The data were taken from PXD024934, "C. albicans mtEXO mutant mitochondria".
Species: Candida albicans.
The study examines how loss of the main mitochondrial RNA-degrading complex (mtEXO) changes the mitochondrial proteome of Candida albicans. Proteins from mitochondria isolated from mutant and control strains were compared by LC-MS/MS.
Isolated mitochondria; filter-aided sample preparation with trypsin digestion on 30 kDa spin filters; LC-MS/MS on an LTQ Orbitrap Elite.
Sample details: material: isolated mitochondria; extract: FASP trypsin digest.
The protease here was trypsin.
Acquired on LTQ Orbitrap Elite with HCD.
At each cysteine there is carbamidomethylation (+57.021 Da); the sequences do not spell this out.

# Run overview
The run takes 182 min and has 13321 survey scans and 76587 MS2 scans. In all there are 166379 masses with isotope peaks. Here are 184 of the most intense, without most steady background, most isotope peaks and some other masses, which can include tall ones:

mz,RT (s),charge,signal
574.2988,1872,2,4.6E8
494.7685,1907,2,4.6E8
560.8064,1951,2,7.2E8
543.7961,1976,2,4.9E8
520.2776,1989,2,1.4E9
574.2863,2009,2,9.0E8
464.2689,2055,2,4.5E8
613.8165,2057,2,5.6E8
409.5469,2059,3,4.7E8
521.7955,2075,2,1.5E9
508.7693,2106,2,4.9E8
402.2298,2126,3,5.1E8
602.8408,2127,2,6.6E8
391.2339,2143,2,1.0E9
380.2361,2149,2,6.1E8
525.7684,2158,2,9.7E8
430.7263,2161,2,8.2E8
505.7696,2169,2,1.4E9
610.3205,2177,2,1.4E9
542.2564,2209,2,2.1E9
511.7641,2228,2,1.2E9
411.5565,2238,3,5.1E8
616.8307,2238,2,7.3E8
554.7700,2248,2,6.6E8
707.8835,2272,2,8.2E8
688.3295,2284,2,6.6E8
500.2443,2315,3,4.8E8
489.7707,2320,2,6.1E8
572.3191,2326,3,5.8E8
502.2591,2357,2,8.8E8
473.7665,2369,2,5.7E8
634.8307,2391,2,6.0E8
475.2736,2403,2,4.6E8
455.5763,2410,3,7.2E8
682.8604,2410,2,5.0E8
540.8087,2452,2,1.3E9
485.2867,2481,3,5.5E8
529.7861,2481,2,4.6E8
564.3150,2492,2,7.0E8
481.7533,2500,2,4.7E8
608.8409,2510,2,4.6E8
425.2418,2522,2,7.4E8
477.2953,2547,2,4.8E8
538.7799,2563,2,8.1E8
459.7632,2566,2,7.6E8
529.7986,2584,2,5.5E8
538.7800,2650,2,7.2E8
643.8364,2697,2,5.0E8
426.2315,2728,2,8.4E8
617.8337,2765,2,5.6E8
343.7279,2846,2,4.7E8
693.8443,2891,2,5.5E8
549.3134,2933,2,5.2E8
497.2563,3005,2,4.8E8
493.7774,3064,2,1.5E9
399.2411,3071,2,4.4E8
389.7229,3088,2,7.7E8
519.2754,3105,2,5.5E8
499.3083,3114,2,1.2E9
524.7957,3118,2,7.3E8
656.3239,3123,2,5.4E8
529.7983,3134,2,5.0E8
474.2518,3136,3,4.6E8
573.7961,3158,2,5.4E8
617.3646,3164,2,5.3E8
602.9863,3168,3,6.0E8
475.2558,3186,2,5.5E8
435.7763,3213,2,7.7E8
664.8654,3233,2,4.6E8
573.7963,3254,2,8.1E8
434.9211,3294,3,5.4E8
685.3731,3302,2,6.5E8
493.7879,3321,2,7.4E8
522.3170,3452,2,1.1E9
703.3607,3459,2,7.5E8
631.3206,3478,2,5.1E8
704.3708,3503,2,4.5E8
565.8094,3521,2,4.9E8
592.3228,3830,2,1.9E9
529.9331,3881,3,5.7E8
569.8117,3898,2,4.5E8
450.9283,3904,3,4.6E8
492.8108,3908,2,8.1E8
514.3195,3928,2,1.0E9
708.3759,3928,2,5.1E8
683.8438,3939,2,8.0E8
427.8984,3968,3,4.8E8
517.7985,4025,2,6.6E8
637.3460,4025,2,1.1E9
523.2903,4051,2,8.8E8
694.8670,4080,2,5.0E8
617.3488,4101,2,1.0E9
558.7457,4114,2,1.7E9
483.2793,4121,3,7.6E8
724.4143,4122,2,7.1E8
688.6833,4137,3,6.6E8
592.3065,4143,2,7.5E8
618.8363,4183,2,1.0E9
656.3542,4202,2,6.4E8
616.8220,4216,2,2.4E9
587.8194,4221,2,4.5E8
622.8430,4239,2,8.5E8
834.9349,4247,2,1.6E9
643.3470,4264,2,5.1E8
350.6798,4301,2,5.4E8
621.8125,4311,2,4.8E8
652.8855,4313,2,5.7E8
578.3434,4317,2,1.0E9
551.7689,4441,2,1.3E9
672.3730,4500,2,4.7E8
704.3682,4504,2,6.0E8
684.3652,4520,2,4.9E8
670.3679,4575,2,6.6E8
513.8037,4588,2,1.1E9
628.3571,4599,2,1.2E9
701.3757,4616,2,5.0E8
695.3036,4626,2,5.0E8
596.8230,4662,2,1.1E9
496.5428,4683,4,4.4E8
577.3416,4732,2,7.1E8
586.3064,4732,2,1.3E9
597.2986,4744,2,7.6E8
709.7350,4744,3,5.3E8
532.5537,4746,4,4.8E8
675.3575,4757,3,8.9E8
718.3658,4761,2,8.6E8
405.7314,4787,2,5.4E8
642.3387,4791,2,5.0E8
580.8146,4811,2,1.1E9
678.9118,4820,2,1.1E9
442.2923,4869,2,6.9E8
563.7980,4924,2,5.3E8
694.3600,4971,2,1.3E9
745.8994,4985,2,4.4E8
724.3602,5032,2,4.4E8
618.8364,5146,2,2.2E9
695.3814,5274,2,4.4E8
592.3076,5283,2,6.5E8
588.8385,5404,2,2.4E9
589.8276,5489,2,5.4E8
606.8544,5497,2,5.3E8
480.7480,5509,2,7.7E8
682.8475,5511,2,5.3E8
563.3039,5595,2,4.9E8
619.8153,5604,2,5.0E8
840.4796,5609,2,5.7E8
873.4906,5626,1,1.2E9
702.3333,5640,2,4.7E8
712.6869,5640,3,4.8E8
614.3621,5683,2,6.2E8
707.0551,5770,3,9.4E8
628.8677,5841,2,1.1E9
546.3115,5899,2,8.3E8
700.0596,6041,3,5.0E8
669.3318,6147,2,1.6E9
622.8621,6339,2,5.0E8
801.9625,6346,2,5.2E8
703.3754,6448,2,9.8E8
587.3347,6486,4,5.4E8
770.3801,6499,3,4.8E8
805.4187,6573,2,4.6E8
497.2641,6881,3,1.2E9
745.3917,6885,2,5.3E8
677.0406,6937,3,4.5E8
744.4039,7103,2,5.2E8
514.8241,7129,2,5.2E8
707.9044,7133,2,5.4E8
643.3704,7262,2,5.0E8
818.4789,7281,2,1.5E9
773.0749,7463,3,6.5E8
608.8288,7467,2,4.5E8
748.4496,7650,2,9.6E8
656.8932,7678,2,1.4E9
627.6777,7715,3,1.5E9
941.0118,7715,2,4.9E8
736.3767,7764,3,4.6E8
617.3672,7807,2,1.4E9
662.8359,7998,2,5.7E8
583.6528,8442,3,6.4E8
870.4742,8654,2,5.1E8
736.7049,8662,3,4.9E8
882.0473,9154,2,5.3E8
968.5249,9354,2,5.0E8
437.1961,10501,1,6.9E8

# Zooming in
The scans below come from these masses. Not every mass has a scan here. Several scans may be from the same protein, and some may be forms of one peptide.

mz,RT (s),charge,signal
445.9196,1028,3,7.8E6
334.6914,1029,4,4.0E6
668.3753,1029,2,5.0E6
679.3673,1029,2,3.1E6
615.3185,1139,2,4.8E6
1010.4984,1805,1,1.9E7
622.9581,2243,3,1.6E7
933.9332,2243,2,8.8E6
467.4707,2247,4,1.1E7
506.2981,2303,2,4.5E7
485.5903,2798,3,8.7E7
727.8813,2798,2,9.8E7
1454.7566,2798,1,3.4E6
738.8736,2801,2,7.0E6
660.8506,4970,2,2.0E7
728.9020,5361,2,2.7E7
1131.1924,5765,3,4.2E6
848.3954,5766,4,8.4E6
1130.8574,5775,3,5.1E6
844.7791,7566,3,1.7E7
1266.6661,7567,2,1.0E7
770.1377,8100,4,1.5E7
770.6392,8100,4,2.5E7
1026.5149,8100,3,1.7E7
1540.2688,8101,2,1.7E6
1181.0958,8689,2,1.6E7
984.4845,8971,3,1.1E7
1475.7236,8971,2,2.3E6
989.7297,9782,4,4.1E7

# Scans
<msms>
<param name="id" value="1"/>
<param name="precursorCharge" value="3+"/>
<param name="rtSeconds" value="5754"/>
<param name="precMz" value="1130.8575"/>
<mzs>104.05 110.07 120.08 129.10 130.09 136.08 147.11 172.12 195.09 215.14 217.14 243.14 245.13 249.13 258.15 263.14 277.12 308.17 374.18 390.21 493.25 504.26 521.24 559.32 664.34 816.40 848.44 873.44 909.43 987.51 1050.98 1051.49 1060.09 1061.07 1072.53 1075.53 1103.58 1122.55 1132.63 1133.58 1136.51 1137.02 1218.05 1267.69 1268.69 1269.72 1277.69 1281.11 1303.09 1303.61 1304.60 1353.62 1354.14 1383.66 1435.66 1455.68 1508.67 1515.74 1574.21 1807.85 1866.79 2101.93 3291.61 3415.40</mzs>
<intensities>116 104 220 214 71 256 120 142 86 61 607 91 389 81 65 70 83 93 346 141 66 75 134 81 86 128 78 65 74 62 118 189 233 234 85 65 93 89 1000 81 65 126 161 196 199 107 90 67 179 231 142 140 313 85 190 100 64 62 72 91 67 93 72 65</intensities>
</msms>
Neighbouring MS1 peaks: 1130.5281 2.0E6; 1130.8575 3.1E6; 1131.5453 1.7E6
Best hit: MLEFYTGLYGNPHSSTHAYGWETDKEVEK at M+1 90%
From: Cysteine desulfurase, mitochondrial (NFS1, P87185)
Fragment assignments: {"a2": 217.14, "b2": 245.13, "b3": 374.18, "imm(Y)": 136.08, "imm(F)": 120.08, "y1-18": 129.10, "y18^2 M+1": 1051.49, "y23^2": 1303.09, "y21^2": 1218.05, "y24^2": 1353.62, "b4": 521.24, "y20^2 M+1": 1137.02, "y1": 147.11, "y18^2": 1050.98, "imm(M)": 104.05, "imm(H)": 110.07, "y5-17^2": 308.17, "y11": 1383.66, "y7": 848.44, "y4": 504.26, "y1-17": 130.09, "a4": 493.25, "y2-18": 258.15, "y20^2": 1136.51, "y26^2": 1508.67}

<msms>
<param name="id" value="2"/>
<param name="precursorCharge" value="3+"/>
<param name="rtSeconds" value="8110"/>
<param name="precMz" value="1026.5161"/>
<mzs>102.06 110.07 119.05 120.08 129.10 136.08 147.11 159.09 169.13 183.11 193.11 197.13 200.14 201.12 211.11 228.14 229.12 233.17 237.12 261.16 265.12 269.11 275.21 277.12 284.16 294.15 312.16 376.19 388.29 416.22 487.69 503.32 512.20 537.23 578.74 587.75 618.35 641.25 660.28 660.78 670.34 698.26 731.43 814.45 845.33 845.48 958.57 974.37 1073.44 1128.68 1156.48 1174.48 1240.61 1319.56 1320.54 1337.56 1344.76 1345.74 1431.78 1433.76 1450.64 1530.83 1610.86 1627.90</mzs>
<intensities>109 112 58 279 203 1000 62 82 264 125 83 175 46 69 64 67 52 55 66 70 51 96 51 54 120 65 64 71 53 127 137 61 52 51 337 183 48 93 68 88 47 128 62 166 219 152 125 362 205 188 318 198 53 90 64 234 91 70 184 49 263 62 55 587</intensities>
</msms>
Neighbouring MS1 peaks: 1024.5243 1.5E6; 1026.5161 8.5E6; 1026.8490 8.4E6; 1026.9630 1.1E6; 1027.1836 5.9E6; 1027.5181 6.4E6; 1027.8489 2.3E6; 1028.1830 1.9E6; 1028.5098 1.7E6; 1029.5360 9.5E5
Best hit: HMQDEGFEVTYLPVSSEGLINLDDLKK 99%
From: Cysteine desulfurase, mitochondrial (NFS1, P87185)
Fragment assignments: {"imm(Y)": 136.08, "y15": 1627.90, "b8": 974.37, "b10-18^2": 578.74, "b10-18": 1156.48, "imm(F)": 120.08, "internal PV-28": 169.13, "b12": 1450.64, "b11": 1337.56, "b7": 845.33, "b9": 1073.44, "y1-18": 129.10, "b10": 1174.48, "y10": 1128.68, "y13": 1431.78, "b10^2": 587.75, "internal PV": 197.13, "y15^2": 814.45, "y7": 845.48, "b8^2": 487.69, "b6": 698.26, "internal VT-18": 183.11, "y8": 958.57, "internal PVS": 284.16, "imm(H)": 110.07, "imm(E)": 102.06, "b2": 269.11, "b5": 641.25, "y12": 1344.76, "b11-18": 1319.56, "b11-17^2": 660.78, "internal FEV": 376.19, "internal VT": 201.12, "b11-18^2": 660.28, "internal IN": 228.14, "internal TY-28": 237.12, "b11-17": 1320.54, "internal EV-18": 211.11, "y14": 1530.83, "y1": 147.11, "y6": 731.43, "y4": 503.32, "y15-17": 1610.86, "internal FE": 277.12, "y3": 388.29, "b4": 512.20, "internal EV": 229.12, "internal TY": 265.12, "y2": 275.21, "b9^2": 537.23, "y5": 618.35, "internal IN-28": 200.14}

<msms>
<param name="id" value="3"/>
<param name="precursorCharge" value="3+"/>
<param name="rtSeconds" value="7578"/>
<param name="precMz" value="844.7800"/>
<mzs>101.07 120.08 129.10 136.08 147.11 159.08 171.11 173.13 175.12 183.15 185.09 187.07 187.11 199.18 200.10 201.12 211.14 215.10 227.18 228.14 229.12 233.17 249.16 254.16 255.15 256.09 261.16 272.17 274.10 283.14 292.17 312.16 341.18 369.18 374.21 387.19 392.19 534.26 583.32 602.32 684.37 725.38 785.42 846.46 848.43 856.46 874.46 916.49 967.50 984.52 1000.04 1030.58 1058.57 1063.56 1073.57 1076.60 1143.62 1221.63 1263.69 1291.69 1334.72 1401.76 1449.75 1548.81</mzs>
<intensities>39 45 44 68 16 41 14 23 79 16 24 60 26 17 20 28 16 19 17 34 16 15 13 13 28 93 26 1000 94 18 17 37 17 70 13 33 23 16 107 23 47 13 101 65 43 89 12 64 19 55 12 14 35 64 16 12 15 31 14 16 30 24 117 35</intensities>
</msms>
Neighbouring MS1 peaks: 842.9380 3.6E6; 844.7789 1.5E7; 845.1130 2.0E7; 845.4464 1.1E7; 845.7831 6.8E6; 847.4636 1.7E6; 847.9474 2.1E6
Best hit: DASLFGTRPIYLDVQATTPVDPR 99%
From: Cysteine desulfurase, mitochondrial (NFS1, P87185)
Fragment assignments: {"y2": 272.17, "b13": 1449.75, "y5": 583.32, "y7": 785.42, "b3": 274.10, "b3-18": 256.09, "y8": 856.46, "y1": 175.12, "b4-18": 369.18, "imm(Y)": 136.08, "b2": 187.07, "y9": 984.52, "y6": 684.37, "imm(F)": 120.08, "b8": 848.43, "a2": 159.08, "imm(Q)": 101.07, "internal PVD": 312.16, "b14": 1548.81, "b10": 1058.57, "internal VQ": 228.14, "b4": 387.19, "b11": 1221.63, "b12": 1334.72, "y2-17": 255.15, "internal SL": 201.12, "internal LF": 261.16, "internal DV-28": 187.11, "internal YLD": 392.19, "internal PIYLD": 602.32, "internal SL-28": 173.13, "internal QA": 200.10, "internal DV": 215.10, "y9-17": 967.50, "y5^2": 292.17, "b20^2": 1073.57, "internal LD": 229.12, "internal PI-28": 183.15, "internal PI": 211.14, "b5": 534.26, "internal LF-28": 233.17, "a10": 1030.58, "y2-18": 254.16, "b13^2": 725.38, "internal PIY": 374.21, "b16^2": 874.46, "y18^2": 1000.04}

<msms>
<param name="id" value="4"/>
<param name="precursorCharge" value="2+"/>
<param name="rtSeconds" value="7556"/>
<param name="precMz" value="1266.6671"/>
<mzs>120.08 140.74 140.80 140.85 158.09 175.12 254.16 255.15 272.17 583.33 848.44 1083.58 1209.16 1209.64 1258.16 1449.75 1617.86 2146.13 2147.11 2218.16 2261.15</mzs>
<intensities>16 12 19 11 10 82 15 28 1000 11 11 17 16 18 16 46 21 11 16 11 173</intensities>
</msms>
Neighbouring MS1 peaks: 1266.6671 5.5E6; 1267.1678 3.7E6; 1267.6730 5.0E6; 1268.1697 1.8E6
Same neutral mass as scan 3, at another charge and at about the same time. Shared peaks include scan 3's b8, b13, y1, y2 and y5.
Best hit: DASLFGTRPIYLDVQATTPVDPR 90%
From: Cysteine desulfurase, mitochondrial (NFS1, P87185)
Fragment assignments: {"y2": 272.17, "b21": 2261.15, "y1": 175.12, "b13": 1449.75, "y2-17": 255.15, "y10": 1083.58, "prec-17^2": 1258.16, "y22^2": 1209.16, "imm(F)": 120.08, "y2-18": 254.16, "b8": 848.44, "y5": 583.33, "b20": 2146.13, "y1-17": 158.09}

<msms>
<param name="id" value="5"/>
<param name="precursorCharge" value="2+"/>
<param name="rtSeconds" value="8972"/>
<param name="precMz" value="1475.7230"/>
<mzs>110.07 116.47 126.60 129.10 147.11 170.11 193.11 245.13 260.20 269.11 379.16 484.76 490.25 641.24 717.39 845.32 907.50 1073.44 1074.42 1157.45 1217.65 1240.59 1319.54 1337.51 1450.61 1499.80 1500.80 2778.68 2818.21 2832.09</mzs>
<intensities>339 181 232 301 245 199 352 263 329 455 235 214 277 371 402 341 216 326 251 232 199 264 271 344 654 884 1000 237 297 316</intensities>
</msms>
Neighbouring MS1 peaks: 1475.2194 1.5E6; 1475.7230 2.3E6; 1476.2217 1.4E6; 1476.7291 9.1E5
Best hit: HMQDEGFEVTYLPVSSEGLINLDDLK at M+1 90%
From: Cysteine desulfurase, mitochondrial (NFS1, P87185)
Fragment assignments: {"y14 M+1": 1500.80, "y14": 1499.80, "b12": 1450.61, "b2": 269.11, "y6": 717.39, "b5": 641.24, "b7": 845.32, "imm(H)": 110.07, "y2": 260.20, "b9": 1073.44, "y1-18": 129.10, "y4": 490.25, "b11-18": 1319.54, "y1": 147.11, "b3-18": 379.16, "b10-17": 1157.45}

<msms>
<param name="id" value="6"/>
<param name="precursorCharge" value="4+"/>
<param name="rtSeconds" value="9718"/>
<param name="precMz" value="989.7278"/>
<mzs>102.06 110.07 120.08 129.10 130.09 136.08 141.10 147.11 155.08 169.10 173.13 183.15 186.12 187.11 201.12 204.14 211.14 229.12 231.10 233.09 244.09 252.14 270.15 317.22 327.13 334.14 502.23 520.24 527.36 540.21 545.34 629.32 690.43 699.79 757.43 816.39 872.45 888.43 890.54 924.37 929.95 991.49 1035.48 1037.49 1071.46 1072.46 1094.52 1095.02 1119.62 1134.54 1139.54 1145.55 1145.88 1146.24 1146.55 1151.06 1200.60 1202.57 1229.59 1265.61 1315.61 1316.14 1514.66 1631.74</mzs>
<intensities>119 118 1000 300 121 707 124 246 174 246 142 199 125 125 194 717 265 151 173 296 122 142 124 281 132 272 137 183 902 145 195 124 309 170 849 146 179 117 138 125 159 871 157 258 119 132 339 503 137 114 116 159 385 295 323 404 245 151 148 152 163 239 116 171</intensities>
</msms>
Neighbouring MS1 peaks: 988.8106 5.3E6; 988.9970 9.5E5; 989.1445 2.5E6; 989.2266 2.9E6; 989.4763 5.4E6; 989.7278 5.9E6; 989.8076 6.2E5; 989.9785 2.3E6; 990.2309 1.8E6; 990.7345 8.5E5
Best hit: unidentified

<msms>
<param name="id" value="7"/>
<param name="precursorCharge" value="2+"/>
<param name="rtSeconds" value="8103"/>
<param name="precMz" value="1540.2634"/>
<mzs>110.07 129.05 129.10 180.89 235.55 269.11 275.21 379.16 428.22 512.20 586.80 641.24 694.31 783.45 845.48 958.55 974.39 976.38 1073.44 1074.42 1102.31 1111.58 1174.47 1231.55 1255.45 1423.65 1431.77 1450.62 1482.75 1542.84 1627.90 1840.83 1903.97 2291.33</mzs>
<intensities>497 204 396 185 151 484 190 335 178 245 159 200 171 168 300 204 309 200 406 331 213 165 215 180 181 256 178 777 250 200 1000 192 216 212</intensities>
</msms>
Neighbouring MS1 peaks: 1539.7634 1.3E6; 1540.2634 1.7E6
Best hit: HMQDEGFEVTYLPVSSEGLINLDDLKK at M+2 90%
From: Cysteine desulfurase, mitochondrial (NFS1, P87185)
Fragment assignments: {"y15": 1627.90, "b12": 1450.62, "imm(H)": 110.07, "b2": 269.11, "b9": 1073.44, "y1-18": 129.10, "b3-18": 379.16, "b8": 974.39, "y7": 845.48, "b4": 512.20, "b10": 1174.47, "y8": 958.55, "b5": 641.24, "y2": 275.21, "y13": 1431.77}

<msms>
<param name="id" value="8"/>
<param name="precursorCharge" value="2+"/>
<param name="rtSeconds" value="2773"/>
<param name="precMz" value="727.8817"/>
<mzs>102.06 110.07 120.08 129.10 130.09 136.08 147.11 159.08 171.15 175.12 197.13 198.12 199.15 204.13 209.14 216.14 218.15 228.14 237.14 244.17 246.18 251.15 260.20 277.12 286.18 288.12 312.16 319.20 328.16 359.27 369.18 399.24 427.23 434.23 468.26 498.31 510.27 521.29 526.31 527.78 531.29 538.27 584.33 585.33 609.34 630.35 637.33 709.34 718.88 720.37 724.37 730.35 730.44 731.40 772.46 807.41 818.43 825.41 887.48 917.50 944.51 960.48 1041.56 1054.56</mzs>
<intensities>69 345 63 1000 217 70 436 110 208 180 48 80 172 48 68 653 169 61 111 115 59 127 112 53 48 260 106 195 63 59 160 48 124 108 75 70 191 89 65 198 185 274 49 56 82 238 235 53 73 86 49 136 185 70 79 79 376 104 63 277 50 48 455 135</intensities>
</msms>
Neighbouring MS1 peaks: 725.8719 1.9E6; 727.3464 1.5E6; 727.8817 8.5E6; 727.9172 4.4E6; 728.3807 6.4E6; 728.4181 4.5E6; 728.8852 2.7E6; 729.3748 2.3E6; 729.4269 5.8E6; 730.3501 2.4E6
Best hit: TGELHVSTPVDTAK 99%
From: Cysteine desulfurase, mitochondrial (NFS1, P87185)
Fragment assignments: {"y1-18": 129.10, "y1": 147.11, "y8": 818.43, "imm(H)": 110.07, "y9": 917.50, "b5": 538.27, "b3": 288.12, "y6": 630.35, "b6": 637.33, "y1-17": 130.09, "y10^2": 527.78, "y3": 319.20, "a5": 510.27, "y2": 218.15, "y10": 1054.56, "internal LH": 251.15, "internal HV": 237.14, "b2": 159.08, "y4": 434.23, "internal PVD": 312.16, "b8": 825.41, "a6": 609.34, "b8-18": 807.41, "prec-18^2": 718.88, "y7": 731.40, "imm(E)": 102.06, "internal HV-28": 209.14, "b7": 724.37, "y11^2": 584.33, "internal PV": 197.13}

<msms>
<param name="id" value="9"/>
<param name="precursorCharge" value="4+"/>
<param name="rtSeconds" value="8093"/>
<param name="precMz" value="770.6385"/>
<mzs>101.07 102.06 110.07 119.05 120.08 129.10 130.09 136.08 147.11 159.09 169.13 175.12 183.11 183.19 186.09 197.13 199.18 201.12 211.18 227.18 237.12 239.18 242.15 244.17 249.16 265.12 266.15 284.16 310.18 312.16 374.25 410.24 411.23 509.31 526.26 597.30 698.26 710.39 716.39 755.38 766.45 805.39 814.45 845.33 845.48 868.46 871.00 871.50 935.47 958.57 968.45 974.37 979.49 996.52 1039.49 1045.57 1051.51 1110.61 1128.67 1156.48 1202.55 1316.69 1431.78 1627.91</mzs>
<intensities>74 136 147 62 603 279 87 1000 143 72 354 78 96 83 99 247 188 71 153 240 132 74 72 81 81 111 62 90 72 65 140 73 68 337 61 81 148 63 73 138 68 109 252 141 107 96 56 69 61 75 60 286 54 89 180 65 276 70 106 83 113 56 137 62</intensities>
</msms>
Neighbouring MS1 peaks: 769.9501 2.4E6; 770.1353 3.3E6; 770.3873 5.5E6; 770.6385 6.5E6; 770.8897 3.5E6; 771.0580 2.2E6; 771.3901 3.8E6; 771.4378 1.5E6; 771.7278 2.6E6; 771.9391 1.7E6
Best hit: HMQDEGFEVTYLPVSSEGLINLDDLKK at M+2 90%
From: Cysteine desulfurase, mitochondrial (NFS1, P87185)
Fragment assignments: {"imm(Y)": 136.08, "imm(F)": 120.08, "b8": 974.37, "y1-18": 129.10, "y15^2": 814.45, "b6": 698.26, "imm(H)": 110.07, "y1": 147.11, "b7": 845.33, "y13": 1431.78, "imm(E)": 102.06, "y7": 845.48, "y10": 1128.67, "internal PVS": 284.16, "y1-17": 130.09, "b10-18": 1156.48, "y8": 958.57, "imm(Q)": 101.07, "y13^2": 716.39, "y16^2 M+1": 871.50, "internal PVS-18": 266.15, "y15": 1627.91, "y16^2": 871.00}

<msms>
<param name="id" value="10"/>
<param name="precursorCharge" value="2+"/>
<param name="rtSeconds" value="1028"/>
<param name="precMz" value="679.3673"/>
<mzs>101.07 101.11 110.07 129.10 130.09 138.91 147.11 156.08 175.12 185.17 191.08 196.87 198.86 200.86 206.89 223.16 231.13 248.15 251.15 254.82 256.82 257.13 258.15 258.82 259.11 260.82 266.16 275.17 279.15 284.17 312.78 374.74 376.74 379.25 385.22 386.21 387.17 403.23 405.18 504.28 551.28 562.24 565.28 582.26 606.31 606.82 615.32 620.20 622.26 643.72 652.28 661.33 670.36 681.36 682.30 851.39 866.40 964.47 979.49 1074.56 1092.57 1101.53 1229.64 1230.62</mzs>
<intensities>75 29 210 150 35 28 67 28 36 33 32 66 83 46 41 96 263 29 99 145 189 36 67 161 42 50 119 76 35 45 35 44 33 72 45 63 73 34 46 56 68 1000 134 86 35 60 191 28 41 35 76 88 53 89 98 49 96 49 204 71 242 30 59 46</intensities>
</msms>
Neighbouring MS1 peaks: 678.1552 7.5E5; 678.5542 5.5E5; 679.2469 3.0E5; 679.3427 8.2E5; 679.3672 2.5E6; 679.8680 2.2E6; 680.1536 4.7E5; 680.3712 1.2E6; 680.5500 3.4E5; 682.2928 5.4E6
Best hit: KHIITTQTEHK with a sodium ion in place of a proton (+21.982 Da) (unlocalised) 90%
From: Cysteine desulfurase, mitochondrial (NFS1, P87185)
Fragment assignments: {"y9": 1092.57, "imm(H)": 110.07, "y8": 979.49, "y10^2": 615.32, "y1-18": 129.10, "b2": 266.16, "y7": 866.40, "imm(Q)": 101.07, "b3": 379.25, "b9": 1074.56, "y1": 147.11, "y10": 1229.64, "prec-18^2": 670.36, "y2": 284.17, "b10^2": 606.31, "y1-17": 130.09, "b7-17^2": 403.23, "b2-18": 248.15, "a1": 101.11}

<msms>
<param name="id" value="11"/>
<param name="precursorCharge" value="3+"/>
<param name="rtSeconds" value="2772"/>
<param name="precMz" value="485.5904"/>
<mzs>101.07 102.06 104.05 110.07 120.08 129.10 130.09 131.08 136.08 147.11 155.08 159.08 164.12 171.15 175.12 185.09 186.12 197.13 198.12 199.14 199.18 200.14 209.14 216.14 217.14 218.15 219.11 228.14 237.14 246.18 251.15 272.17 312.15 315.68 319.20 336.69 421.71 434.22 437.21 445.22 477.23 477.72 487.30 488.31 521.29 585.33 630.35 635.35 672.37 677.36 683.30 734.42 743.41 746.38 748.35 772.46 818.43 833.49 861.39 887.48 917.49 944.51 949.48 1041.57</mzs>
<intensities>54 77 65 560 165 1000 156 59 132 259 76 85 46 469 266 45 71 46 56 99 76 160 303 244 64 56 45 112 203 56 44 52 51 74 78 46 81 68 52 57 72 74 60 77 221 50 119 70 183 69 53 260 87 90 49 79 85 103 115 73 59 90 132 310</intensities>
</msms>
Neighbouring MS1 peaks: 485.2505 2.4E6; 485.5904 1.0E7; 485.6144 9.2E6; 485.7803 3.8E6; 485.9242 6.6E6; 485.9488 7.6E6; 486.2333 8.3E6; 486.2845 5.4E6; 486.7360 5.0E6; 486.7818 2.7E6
The same neutral mass as scan 8, in a different charge state and at about the same time. Recurring here: scan 8's b2, y1, y2, y3, y4, y6, y8 and y9.
Best hit: TGELHVSTPVDTAK 99%
From: Cysteine desulfurase, mitochondrial (NFS1, P87185)
Fragment assignments: {"y1-18": 129.10, "imm(H)": 110.07, "y1": 147.11, "y2-18": 200.14, "y1-17": 130.09, "y6": 630.35, "y8": 818.43, "b2": 159.08, "y3": 319.20, "imm(E)": 102.06, "y6^2": 315.68, "y13^2": 677.36, "y4": 434.22, "y9": 917.49, "a2": 131.08, "y2": 218.15, "internal PVD": 312.15}

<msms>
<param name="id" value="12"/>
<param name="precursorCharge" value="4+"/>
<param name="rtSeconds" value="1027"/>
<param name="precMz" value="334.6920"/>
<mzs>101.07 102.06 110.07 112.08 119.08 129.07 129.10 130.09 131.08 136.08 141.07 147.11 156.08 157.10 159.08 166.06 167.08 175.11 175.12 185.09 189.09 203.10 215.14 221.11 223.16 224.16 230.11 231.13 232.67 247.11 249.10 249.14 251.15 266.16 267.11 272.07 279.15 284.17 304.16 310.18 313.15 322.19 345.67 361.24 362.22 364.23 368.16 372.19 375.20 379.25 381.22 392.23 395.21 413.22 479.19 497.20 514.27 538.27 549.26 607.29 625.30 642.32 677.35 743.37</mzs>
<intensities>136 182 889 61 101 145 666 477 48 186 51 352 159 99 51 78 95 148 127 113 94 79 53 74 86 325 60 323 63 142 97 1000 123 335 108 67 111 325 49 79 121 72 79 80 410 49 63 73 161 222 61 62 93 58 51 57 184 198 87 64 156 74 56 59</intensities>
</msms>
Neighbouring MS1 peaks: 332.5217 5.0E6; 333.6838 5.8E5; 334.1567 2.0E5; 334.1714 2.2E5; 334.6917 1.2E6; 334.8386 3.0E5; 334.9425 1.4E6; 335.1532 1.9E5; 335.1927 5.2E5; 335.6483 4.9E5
Compared with scan 10, the neutral mass is about 21.98 Da lighter. Recurring here: that scan's b2, b3, y1 and y2.
Best hit: KHIITTQTEHK 99%
From: Cysteine desulfurase, mitochondrial (NFS1, P87185)
Fragment assignments: {"b2-17": 249.14, "imm(H)": 110.07, "y1-18": 129.10, "y1-17": 130.09, "b3-17": 362.22, "y1": 147.11, "b2": 266.16, "y2": 284.17, "b3": 379.25, "y4": 514.27, "imm(E)": 102.06, "y5-17": 625.30, "internal TT-28": 175.11, "imm(Q)": 101.07, "internal HI": 251.15, "y5-17^2": 313.15, "internal TT-18": 185.09, "internal EH": 267.11, "internal EH-18": 249.10, "y3-18": 395.21, "internal HI-28": 223.16, "b3-18": 361.24, "internal TT": 203.10, "y5": 642.32, "y6^2": 372.19, "internal TEH": 368.16, "internal TQ": 230.11, "y6": 743.37, "y3": 413.22, "internal IT": 215.14, "internal HII": 364.23}

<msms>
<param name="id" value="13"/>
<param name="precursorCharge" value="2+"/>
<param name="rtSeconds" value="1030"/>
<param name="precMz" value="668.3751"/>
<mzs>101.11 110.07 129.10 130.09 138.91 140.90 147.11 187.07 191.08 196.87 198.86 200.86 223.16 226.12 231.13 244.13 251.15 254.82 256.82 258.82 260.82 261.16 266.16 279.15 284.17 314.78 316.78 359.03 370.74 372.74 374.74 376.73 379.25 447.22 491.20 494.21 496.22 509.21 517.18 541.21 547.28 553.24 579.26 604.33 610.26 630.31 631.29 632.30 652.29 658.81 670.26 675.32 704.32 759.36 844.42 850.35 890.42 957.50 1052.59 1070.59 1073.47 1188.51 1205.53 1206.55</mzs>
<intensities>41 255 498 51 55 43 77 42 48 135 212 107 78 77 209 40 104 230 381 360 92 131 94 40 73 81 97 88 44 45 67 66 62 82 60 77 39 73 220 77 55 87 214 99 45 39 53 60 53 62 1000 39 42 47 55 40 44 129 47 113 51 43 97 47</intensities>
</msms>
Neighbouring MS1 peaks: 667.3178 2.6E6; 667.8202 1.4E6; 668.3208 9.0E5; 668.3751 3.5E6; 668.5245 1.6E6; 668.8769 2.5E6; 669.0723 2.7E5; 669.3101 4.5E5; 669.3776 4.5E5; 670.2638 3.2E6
Same neutral mass as scan 12, in a different charge state and at about the same time. Shared peaks include that scan's b2, b3, y1 and y2.
Best hit: KHIITTQTEHK 99%
From: Cysteine desulfurase, mitochondrial (NFS1, P87185)
Fragment assignments: {"y1-18": 129.10, "imm(H)": 110.07, "y8": 957.50, "y9": 1070.59, "y10^2": 604.33, "b2": 266.16, "y1": 147.11, "y2": 284.17, "b3": 379.25, "y7": 844.42, "y1-17": 130.09, "b9": 1052.59, "a1": 101.11}
Likely interfering peptide: KGEESVEQGENK (2+), giving y2 261.16, y4 447.22, b6 630.31, y6 704.32, b7 759.36, y8 890.42, b10 1073.47, y11 1205.53

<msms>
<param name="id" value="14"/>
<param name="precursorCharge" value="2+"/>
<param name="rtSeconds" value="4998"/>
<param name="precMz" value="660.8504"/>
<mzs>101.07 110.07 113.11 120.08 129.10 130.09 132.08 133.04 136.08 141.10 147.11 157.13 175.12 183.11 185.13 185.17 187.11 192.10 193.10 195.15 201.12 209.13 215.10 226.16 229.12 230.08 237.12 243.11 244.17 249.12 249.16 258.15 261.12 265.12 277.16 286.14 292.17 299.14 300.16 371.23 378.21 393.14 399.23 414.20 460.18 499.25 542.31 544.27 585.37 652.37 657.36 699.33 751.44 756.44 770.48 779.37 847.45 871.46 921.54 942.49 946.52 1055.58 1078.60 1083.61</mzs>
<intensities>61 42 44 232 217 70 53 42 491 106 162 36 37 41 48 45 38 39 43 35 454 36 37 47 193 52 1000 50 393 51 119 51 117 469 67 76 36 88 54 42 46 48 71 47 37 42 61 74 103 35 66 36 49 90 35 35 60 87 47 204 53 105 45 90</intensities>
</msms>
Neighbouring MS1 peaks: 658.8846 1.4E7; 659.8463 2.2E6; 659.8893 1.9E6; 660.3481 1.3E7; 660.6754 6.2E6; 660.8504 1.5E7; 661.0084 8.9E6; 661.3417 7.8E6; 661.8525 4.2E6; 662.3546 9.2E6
Best hit: TYIADVINADPK at M+1 99%
From: Cysteine desulfurase, mitochondrial (NFS1, P87185)
Fragment assignments: {"a2": 237.12, "imm(Y)": 136.08, "b2": 265.12, "y2": 244.17, "y1-18": 129.10, "y9": 942.49, "y1": 147.11, "internal YI-28": 249.16, "y10": 1055.58, "y7": 756.44, "y8": 871.46, "internal ADV": 286.14, "y5": 544.27, "internal IADV": 399.23, "y1-17": 130.09, "internal YI": 277.16, "y6": 657.36, "internal IAD": 300.16, "internal IA": 185.13, "y2-18": 226.16, "internal INAD": 414.20, "b3": 378.21, "internal DV-28": 187.11, "internal DV": 215.10, "internal IA-28": 157.13}

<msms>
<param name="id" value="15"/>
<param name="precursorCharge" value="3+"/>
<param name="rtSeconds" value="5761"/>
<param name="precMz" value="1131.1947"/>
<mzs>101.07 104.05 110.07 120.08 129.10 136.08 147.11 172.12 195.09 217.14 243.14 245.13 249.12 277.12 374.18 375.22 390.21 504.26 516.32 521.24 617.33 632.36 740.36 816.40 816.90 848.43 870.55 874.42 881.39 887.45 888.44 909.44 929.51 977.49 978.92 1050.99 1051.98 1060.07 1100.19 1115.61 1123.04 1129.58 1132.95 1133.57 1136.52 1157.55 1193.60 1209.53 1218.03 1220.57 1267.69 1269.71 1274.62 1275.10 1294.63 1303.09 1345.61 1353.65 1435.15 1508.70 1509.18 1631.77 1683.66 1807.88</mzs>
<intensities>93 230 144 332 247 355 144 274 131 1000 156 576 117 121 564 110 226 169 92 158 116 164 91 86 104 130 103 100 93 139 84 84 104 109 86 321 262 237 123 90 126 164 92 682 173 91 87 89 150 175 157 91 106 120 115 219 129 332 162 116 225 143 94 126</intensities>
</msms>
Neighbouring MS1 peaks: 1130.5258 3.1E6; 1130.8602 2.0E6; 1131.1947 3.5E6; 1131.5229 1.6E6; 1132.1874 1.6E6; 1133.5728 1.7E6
Best hit: MLEFYTGLYGNPHSSTHAYGWETDKEVEK at M+2 99%
From: Cysteine desulfurase, mitochondrial (NFS1, P87185)
Fragment assignments: {"a2": 217.14, "b2": 245.13, "b3": 374.18, "imm(Y)": 136.08, "y24^2": 1353.65, "imm(F)": 120.08, "y18^2": 1050.99, "y1-18": 129.10, "imm(M)": 104.05, "y23^2": 1303.09, "y10": 1220.57, "y20^2": 1136.52, "y4": 504.26, "y5": 632.36, "y25^2": 1435.15, "b4": 521.24, "internal LE": 243.14, "y21^2": 1218.03, "imm(H)": 110.07, "y1": 147.11, "y7": 848.43, "internal EF": 277.12, "internal EF-28": 249.12, "y26^2": 1508.70, "y3": 375.22, "y8": 977.49, "y22^2": 1274.62, "b10-18": 1157.55, "y21-17^2": 1209.53}

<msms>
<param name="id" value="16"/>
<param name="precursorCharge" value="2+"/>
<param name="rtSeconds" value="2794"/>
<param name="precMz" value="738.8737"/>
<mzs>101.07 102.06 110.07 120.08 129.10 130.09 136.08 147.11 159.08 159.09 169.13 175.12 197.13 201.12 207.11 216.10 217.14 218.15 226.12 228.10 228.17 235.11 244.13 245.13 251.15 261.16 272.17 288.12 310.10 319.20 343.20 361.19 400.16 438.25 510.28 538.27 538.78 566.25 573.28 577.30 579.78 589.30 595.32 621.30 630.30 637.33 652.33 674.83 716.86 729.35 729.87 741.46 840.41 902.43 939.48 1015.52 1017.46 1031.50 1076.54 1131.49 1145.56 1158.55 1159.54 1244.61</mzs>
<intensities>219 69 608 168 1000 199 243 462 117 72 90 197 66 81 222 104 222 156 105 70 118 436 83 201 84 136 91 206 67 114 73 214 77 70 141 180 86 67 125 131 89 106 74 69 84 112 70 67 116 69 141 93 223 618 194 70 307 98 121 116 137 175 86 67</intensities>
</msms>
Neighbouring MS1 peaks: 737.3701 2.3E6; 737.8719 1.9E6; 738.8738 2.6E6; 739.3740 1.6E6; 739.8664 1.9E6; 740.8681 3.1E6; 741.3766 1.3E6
Compared with scan 11, the neutral mass is about 21.98 Da heavier. The peaks in common include scan 11's b2, y1, y2 and y3. Shifted by that mass: scan 11's y6 to 652.33, y8 to 840.41, y9 to 939.48.
Best hit: TGELHVSTPVDTAK, carrying a sodium ion in place of a proton (+21.982 Da) at an undetermined site 90%
From: Cysteine desulfurase, mitochondrial (NFS1, P87185)
Fragment assignments: {"y1-18": 129.10, "imm(H)": 110.07, "y1": 147.11, "y8": 840.41, "b3": 288.12, "y1-17": 130.09, "y9": 939.48, "b5": 538.27, "b11": 1158.55, "y2": 218.15, "prec-18^2": 729.87, "y10": 1076.54, "b2": 159.08, "y3": 319.20, "b6": 637.33, "b11^2": 579.78, "y10^2": 538.78, "b12^2": 630.30, "y2-17": 201.12, "y6": 652.33, "imm(E)": 102.06, "b12-18^2": 621.30, "internal D[+21.9819]TA": 310.10}

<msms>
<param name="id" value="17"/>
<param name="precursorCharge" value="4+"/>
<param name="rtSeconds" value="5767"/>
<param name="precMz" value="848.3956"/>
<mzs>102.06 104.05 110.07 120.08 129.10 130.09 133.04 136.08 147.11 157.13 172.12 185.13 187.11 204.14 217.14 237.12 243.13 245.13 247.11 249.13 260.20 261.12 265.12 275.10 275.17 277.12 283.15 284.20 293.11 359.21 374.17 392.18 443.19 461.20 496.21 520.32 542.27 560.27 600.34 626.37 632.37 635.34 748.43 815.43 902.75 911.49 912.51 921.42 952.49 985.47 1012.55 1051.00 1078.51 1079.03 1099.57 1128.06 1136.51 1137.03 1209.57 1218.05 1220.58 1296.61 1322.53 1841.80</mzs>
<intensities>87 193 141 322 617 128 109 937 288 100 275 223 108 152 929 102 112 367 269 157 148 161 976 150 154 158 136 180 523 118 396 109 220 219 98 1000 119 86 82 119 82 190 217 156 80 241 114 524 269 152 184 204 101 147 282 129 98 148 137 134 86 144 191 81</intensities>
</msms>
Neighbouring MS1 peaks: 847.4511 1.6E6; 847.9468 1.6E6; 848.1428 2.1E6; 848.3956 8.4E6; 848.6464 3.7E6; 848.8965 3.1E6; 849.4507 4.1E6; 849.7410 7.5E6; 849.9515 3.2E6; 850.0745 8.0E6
Best hit: MLEFYTGLYGNPHSSTHAYGWETDKEVEK at M+1 90%
From: Cysteine desulfurase, mitochondrial (NFS1, P87185)
Fragment assignments: {"imm(Y)": 136.08, "a2": 217.14, "y1-18": 129.10, "b3": 374.17, "b2": 245.13, "imm(F)": 120.08, "y1": 147.11, "y18^2": 1051.00, "imm(M)": 104.05, "imm(H)": 110.07, "y21^2": 1218.05, "y1-17": 130.09, "y20^2": 1136.51, "imm(E)": 102.06, "y10": 1220.58, "y5": 632.37, "y24^3": 902.75}

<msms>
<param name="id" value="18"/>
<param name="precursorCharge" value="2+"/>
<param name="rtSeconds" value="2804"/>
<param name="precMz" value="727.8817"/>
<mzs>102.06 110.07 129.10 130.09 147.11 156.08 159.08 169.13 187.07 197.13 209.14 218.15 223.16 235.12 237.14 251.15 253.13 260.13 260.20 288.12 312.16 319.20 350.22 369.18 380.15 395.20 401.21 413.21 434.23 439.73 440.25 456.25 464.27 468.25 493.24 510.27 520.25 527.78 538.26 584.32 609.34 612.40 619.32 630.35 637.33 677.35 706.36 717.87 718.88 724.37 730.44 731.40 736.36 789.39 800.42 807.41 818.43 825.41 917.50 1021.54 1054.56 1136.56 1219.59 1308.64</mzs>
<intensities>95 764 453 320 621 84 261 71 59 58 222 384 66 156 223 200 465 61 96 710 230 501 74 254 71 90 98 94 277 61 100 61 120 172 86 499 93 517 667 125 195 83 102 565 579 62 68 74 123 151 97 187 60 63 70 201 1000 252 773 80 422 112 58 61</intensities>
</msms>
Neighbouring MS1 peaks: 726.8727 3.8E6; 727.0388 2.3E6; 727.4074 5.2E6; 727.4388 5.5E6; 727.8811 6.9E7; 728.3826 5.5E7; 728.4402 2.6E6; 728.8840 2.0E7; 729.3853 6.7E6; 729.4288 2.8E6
The same precursor as scan 8. Recurring here: scan 8's y4, y6, y7, y8, y9, y10, y10^2 and y11^2.
Best hit: TGELHVSTPVDTAK 99%
From: Cysteine desulfurase, mitochondrial (NFS1, P87185)
Fragment assignments: {"y8": 818.43, "y9": 917.50, "imm(H)": 110.07, "b3": 288.12, "b5": 538.26, "y1": 147.11, "b6": 637.33, "y6": 630.35, "y10^2": 527.78, "y3": 319.20, "a5": 510.27, "y1-18": 129.10, "y10": 1054.56, "y2": 218.15, "y1-17": 130.09, "y4": 434.23, "b2": 159.08, "b8": 825.41, "internal PVD": 312.16, "internal HV": 237.14, "internal HV-28": 209.14, "b8-18": 807.41, "internal LH": 251.15, "a6": 609.34, "y7": 731.40, "b7": 724.37, "y11^2": 584.32, "prec-18^2": 718.88, "b11": 1136.56, "b4": 401.21, "imm(E)": 102.06, "internal TPVD": 413.21, "b5-18": 520.25, "b10": 1021.54, "internal LHV": 350.22, "internal PV-28": 169.13, "y8-18": 800.42, "internal LH-28": 223.16, "y13^2": 677.35, "b13": 1308.64, "a3": 260.13, "internal GE": 187.07, "internal PV": 197.13}

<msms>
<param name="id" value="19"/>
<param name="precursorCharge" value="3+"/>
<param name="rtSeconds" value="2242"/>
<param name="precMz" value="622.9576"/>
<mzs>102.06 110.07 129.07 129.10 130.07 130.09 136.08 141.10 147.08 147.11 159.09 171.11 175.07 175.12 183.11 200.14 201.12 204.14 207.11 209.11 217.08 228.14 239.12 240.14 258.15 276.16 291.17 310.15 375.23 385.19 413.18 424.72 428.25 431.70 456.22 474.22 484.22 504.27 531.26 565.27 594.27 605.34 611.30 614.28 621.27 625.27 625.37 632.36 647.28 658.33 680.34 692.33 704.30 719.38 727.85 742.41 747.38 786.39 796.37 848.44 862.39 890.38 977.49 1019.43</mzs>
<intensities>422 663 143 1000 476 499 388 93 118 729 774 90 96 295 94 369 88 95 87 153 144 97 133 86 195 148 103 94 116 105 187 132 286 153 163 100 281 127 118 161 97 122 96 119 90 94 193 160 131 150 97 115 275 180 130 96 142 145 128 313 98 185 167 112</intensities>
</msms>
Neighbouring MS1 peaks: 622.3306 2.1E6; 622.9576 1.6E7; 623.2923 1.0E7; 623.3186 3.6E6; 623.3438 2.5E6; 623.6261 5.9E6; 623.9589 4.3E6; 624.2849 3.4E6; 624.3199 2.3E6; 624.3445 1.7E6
Best hit: SSTHAYGWETDKEVEK 99%
From: Cysteine desulfurase, mitochondrial (NFS1, P87185)
Fragment assignments: {"y1-18": 129.10, "imm(W)": 159.09, "y1": 147.11, "imm(H)": 110.07, "y1-17": 130.09, "y2-17^2": 130.07, "imm(E)": 102.06, "imm(Y)": 136.08, "y7": 848.44, "b5": 484.22, "b7": 704.30, "y2-18": 258.15, "b4": 413.18, "b8": 890.38, "y8": 977.49, "a5": 456.22, "y5": 632.36, "internal HA": 209.11, "y2": 276.16, "internal TD": 217.08, "internal TH": 239.12, "y7^2": 424.72, "b6": 647.28, "y12^2": 727.85, "y13^2": 796.37, "y4": 504.27, "a2": 147.08, "y13^3": 531.26, "y3": 375.23, "y11^2": 692.33, "b9": 1019.43, "a4": 385.19, "internal ETDK": 474.22, "a8": 862.39, "b2": 175.07}

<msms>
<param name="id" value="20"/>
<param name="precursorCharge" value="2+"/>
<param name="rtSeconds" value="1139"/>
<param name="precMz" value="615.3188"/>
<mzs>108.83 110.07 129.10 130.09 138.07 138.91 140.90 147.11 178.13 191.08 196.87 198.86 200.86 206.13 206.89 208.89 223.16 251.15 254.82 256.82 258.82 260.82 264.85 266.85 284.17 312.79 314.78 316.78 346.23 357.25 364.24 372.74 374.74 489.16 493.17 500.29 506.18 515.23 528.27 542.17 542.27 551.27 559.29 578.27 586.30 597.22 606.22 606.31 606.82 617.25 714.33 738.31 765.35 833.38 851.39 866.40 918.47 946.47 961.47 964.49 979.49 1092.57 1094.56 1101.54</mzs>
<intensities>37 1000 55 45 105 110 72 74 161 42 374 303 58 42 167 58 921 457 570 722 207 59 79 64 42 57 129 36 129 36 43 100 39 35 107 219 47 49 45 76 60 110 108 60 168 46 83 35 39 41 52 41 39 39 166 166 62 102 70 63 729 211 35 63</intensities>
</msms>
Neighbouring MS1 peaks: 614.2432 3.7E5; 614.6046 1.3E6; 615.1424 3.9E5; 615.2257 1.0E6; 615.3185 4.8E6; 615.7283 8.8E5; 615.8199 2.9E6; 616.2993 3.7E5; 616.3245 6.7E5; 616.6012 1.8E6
Against scan 10, this peptide measures about 128.10 Da lighter. The peaks in common include scan 10's y1, y2, y7, y8 and y9. Shifted by that mass, divided by the ion's charge: scan 10's b3 to 251.15 (b2 here), b9 to 946.47 (b8 here), b10^2 to 542.27 (b9^2 here).
Best hit: HIITTQTEHK with a sodium ion in place of a proton (+21.982 Da) (unlocalised) 90%
From: Cysteine desulfurase, mitochondrial (NFS1, P87185)
Fragment assignments: {"imm(H)": 110.07, "a2": 223.16, "y8": 979.49, "b2": 251.15, "y9": 1092.57, "y7": 866.40, "b3-18": 346.23, "b8": 946.47, "y1": 147.11, "y8-18": 961.47, "a8": 918.47, "b9^2": 542.27, "y1-18": 129.10, "y1-17": 130.09, "b3": 364.24, "y2": 284.17, "prec-18^2 M+1": 606.82, "y6": 765.35, "prec-18^2": 606.31}

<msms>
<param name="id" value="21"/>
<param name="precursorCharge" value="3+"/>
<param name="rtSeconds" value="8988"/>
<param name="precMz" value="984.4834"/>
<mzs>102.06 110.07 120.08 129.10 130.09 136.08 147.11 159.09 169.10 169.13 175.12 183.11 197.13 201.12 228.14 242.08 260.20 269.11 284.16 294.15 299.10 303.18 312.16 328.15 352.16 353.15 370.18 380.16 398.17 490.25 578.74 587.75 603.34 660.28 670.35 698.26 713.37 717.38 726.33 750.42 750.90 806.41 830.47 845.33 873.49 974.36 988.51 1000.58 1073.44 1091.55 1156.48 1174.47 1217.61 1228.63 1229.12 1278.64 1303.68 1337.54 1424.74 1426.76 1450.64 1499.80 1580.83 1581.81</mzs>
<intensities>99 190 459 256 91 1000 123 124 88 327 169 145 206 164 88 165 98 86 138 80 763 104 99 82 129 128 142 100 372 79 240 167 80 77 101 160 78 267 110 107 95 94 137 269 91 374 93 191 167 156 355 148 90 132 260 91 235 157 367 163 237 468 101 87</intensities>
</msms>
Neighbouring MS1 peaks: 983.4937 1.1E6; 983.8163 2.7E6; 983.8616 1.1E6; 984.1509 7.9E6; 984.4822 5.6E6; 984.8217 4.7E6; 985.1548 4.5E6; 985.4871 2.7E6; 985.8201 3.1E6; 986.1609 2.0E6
Best hit: HMQDEGFEVTYLPVSSEGLINLDDLK at M+2 99%
From: Cysteine desulfurase, mitochondrial (NFS1, P87185)
Fragment assignments: {"imm(Y)": 136.08, "y14": 1499.80, "imm(F)": 120.08, "b8": 974.36, "b10-18": 1156.48, "internal PV-28": 169.13, "b7": 845.33, "y6": 717.38, "y1-18": 129.10, "b10-18^2": 578.74, "b12": 1450.64, "y12": 1303.68, "internal PV": 197.13, "y9": 1000.58, "imm(H)": 110.07, "b10^2": 587.75, "b9": 1073.44, "internal VT": 201.12, "b6": 698.26, "b11": 1337.54, "internal VT-18": 183.11, "internal PVS": 284.16, "y7": 830.47, "y1": 147.11, "y14^2": 750.42, "imm(E)": 102.06, "y2": 260.20, "y1-17": 130.09, "internal IN": 228.14, "b2": 269.11, "y5": 603.34, "y4": 490.25, "b11-18^2": 660.28}

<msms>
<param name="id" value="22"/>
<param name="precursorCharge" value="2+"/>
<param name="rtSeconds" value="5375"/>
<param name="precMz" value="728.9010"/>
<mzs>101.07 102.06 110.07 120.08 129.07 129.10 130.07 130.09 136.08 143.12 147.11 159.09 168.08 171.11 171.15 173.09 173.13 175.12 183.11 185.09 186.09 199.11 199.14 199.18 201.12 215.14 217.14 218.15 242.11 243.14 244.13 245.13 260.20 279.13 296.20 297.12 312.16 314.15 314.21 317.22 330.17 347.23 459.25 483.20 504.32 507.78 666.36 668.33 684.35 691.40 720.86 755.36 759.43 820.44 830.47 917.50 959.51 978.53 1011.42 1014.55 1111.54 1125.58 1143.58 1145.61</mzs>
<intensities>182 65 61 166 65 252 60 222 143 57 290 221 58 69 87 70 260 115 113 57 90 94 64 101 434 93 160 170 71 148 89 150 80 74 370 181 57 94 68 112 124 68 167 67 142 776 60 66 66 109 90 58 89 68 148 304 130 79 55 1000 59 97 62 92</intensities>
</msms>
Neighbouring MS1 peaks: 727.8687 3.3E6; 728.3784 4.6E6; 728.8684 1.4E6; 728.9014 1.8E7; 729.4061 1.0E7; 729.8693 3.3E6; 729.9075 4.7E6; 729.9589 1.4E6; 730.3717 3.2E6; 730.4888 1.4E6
Best hit: ISIEPPEGSSISLK 99%
From: Cysteine desulfurase, mitochondrial (NFS1, P87185)
Fragment assignments: {"y10": 1014.55, "y10^2": 507.78, "b2": 201.12, "b3-18": 296.20, "y9": 917.50, "y1": 147.11, "a2": 173.13, "y1-18": 129.10, "y1-17": 130.09, "y9^2": 459.25, "internal IE": 243.14, "internal SIE": 330.17, "b2-18": 183.11, "y7": 691.40, "y11-18": 1125.58, "internal IE-28": 215.14, "y2": 260.20, "b3": 314.21, "y8": 820.44, "y3": 347.23, "imm(E)": 102.06, "internal SIE-18": 312.16}
Likely interfering peptide: QGQWEAAEEIVAK (2+), giving b2 186.09, y2 218.15, b3 314.15, y3 317.22, y7 759.43, y8 830.47, y9 959.51

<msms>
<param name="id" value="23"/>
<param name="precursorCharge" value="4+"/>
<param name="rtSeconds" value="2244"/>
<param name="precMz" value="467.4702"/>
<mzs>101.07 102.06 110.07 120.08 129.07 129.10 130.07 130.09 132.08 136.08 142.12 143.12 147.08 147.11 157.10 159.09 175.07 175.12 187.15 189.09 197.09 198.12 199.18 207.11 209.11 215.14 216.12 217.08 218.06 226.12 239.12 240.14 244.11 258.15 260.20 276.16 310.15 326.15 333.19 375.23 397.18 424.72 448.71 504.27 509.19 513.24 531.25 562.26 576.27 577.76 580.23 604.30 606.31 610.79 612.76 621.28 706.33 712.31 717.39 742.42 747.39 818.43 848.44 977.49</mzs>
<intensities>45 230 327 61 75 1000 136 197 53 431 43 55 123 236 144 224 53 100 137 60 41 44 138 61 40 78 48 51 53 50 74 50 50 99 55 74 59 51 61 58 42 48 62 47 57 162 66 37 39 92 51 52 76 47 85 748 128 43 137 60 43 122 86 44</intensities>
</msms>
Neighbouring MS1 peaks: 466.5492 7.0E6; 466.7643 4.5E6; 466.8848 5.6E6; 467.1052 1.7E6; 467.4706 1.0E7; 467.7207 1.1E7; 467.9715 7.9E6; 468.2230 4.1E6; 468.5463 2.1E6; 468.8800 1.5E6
The same neutral mass as scan 19, in a different charge state and at about the same time. Shared peaks include scan 19's y1, y2, y3, y4, y7, y7^2, y8 and y13^3.
Best hit: SSTHAYGWETDKEVEK 99%
From: Cysteine desulfurase, mitochondrial (NFS1, P87185)
Fragment assignments: {"y1-18": 129.10, "imm(Y)": 136.08, "imm(H)": 110.07, "y1": 147.11, "imm(E)": 102.06, "imm(W)": 159.09, "y1-17": 130.09, "y2-17^2": 130.07, "a2": 147.08, "y2-18": 258.15, "y7": 848.44, "y2": 276.16, "y13^3": 531.25, "y3": 375.23, "b2": 175.07, "internal STH": 326.15, "y7^2": 424.72, "y4": 504.27, "y10^2": 610.79, "y8": 977.49, "y6": 747.39, "internal STHA": 397.18}

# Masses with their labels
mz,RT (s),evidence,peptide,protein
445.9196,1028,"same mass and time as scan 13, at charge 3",KHIITTQTEHK,NFS1
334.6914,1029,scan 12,KHIITTQTEHK,NFS1
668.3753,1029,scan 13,KHIITTQTEHK,NFS1
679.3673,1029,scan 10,KHIITTQTEHK with a sodium ion in place of a proton (+21.982 Da) (unlocalised),NFS1
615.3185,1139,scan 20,HIITTQTEHK with a sodium ion in place of a proton (+21.982 Da) (unlocalised),NFS1
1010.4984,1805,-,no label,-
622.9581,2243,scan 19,SSTHAYGWETDKEVEK,NFS1
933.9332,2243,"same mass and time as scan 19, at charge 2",SSTHAYGWETDKEVEK,NFS1
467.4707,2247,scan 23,SSTHAYGWETDKEVEK,NFS1
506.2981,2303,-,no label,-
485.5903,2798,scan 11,TGELHVSTPVDTAK,NFS1
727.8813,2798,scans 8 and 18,TGELHVSTPVDTAK,NFS1
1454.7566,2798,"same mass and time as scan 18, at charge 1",TGELHVSTPVDTAK,NFS1
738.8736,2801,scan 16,TGELHVSTPVDTAK + a sodium ion in place of a proton (+21.982 Da) (site open),NFS1
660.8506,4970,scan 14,TYIADVINADPK at M+1,NFS1
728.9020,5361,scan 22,ISIEPPEGSSISLK,NFS1
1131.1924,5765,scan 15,MLEFYTGLYGNPHSSTHAYGWETDKEVEK at M+2,NFS1
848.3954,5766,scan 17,MLEFYTGLYGNPHSSTHAYGWETDKEVEK at M+1,NFS1
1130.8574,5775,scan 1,MLEFYTGLYGNPHSSTHAYGWETDKEVEK at M+1,NFS1
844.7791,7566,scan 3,DASLFGTRPIYLDVQATTPVDPR,NFS1
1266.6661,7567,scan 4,DASLFGTRPIYLDVQATTPVDPR,NFS1
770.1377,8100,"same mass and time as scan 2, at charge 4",HMQDEGFEVTYLPVSSEGLINLDDLKK,NFS1
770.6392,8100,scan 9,HMQDEGFEVTYLPVSSEGLINLDDLKK at M+2,NFS1
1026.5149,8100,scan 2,HMQDEGFEVTYLPVSSEGLINLDDLKK,NFS1
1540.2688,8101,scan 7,HMQDEGFEVTYLPVSSEGLINLDDLKK at M+2,NFS1
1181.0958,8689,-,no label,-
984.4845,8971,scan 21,HMQDEGFEVTYLPVSSEGLINLDDLK at M+2,NFS1
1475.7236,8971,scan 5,HMQDEGFEVTYLPVSSEGLINLDDLK at M+1,NFS1
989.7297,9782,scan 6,no label,-

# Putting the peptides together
- Scans 1, 2, 3, 4, 5, 7, 8, 9, 10, 11, 12, 13, 14, 15, 16, 17, 18, 19, 20, 21, 22 and 23: 10 peptides of Cysteine desulfurase, mitochondrial (NFS1, P87185). These scans cover residues 48-75, 80-102, 107-135, 138-149, 177-187 and 195-221 of its 488 residues.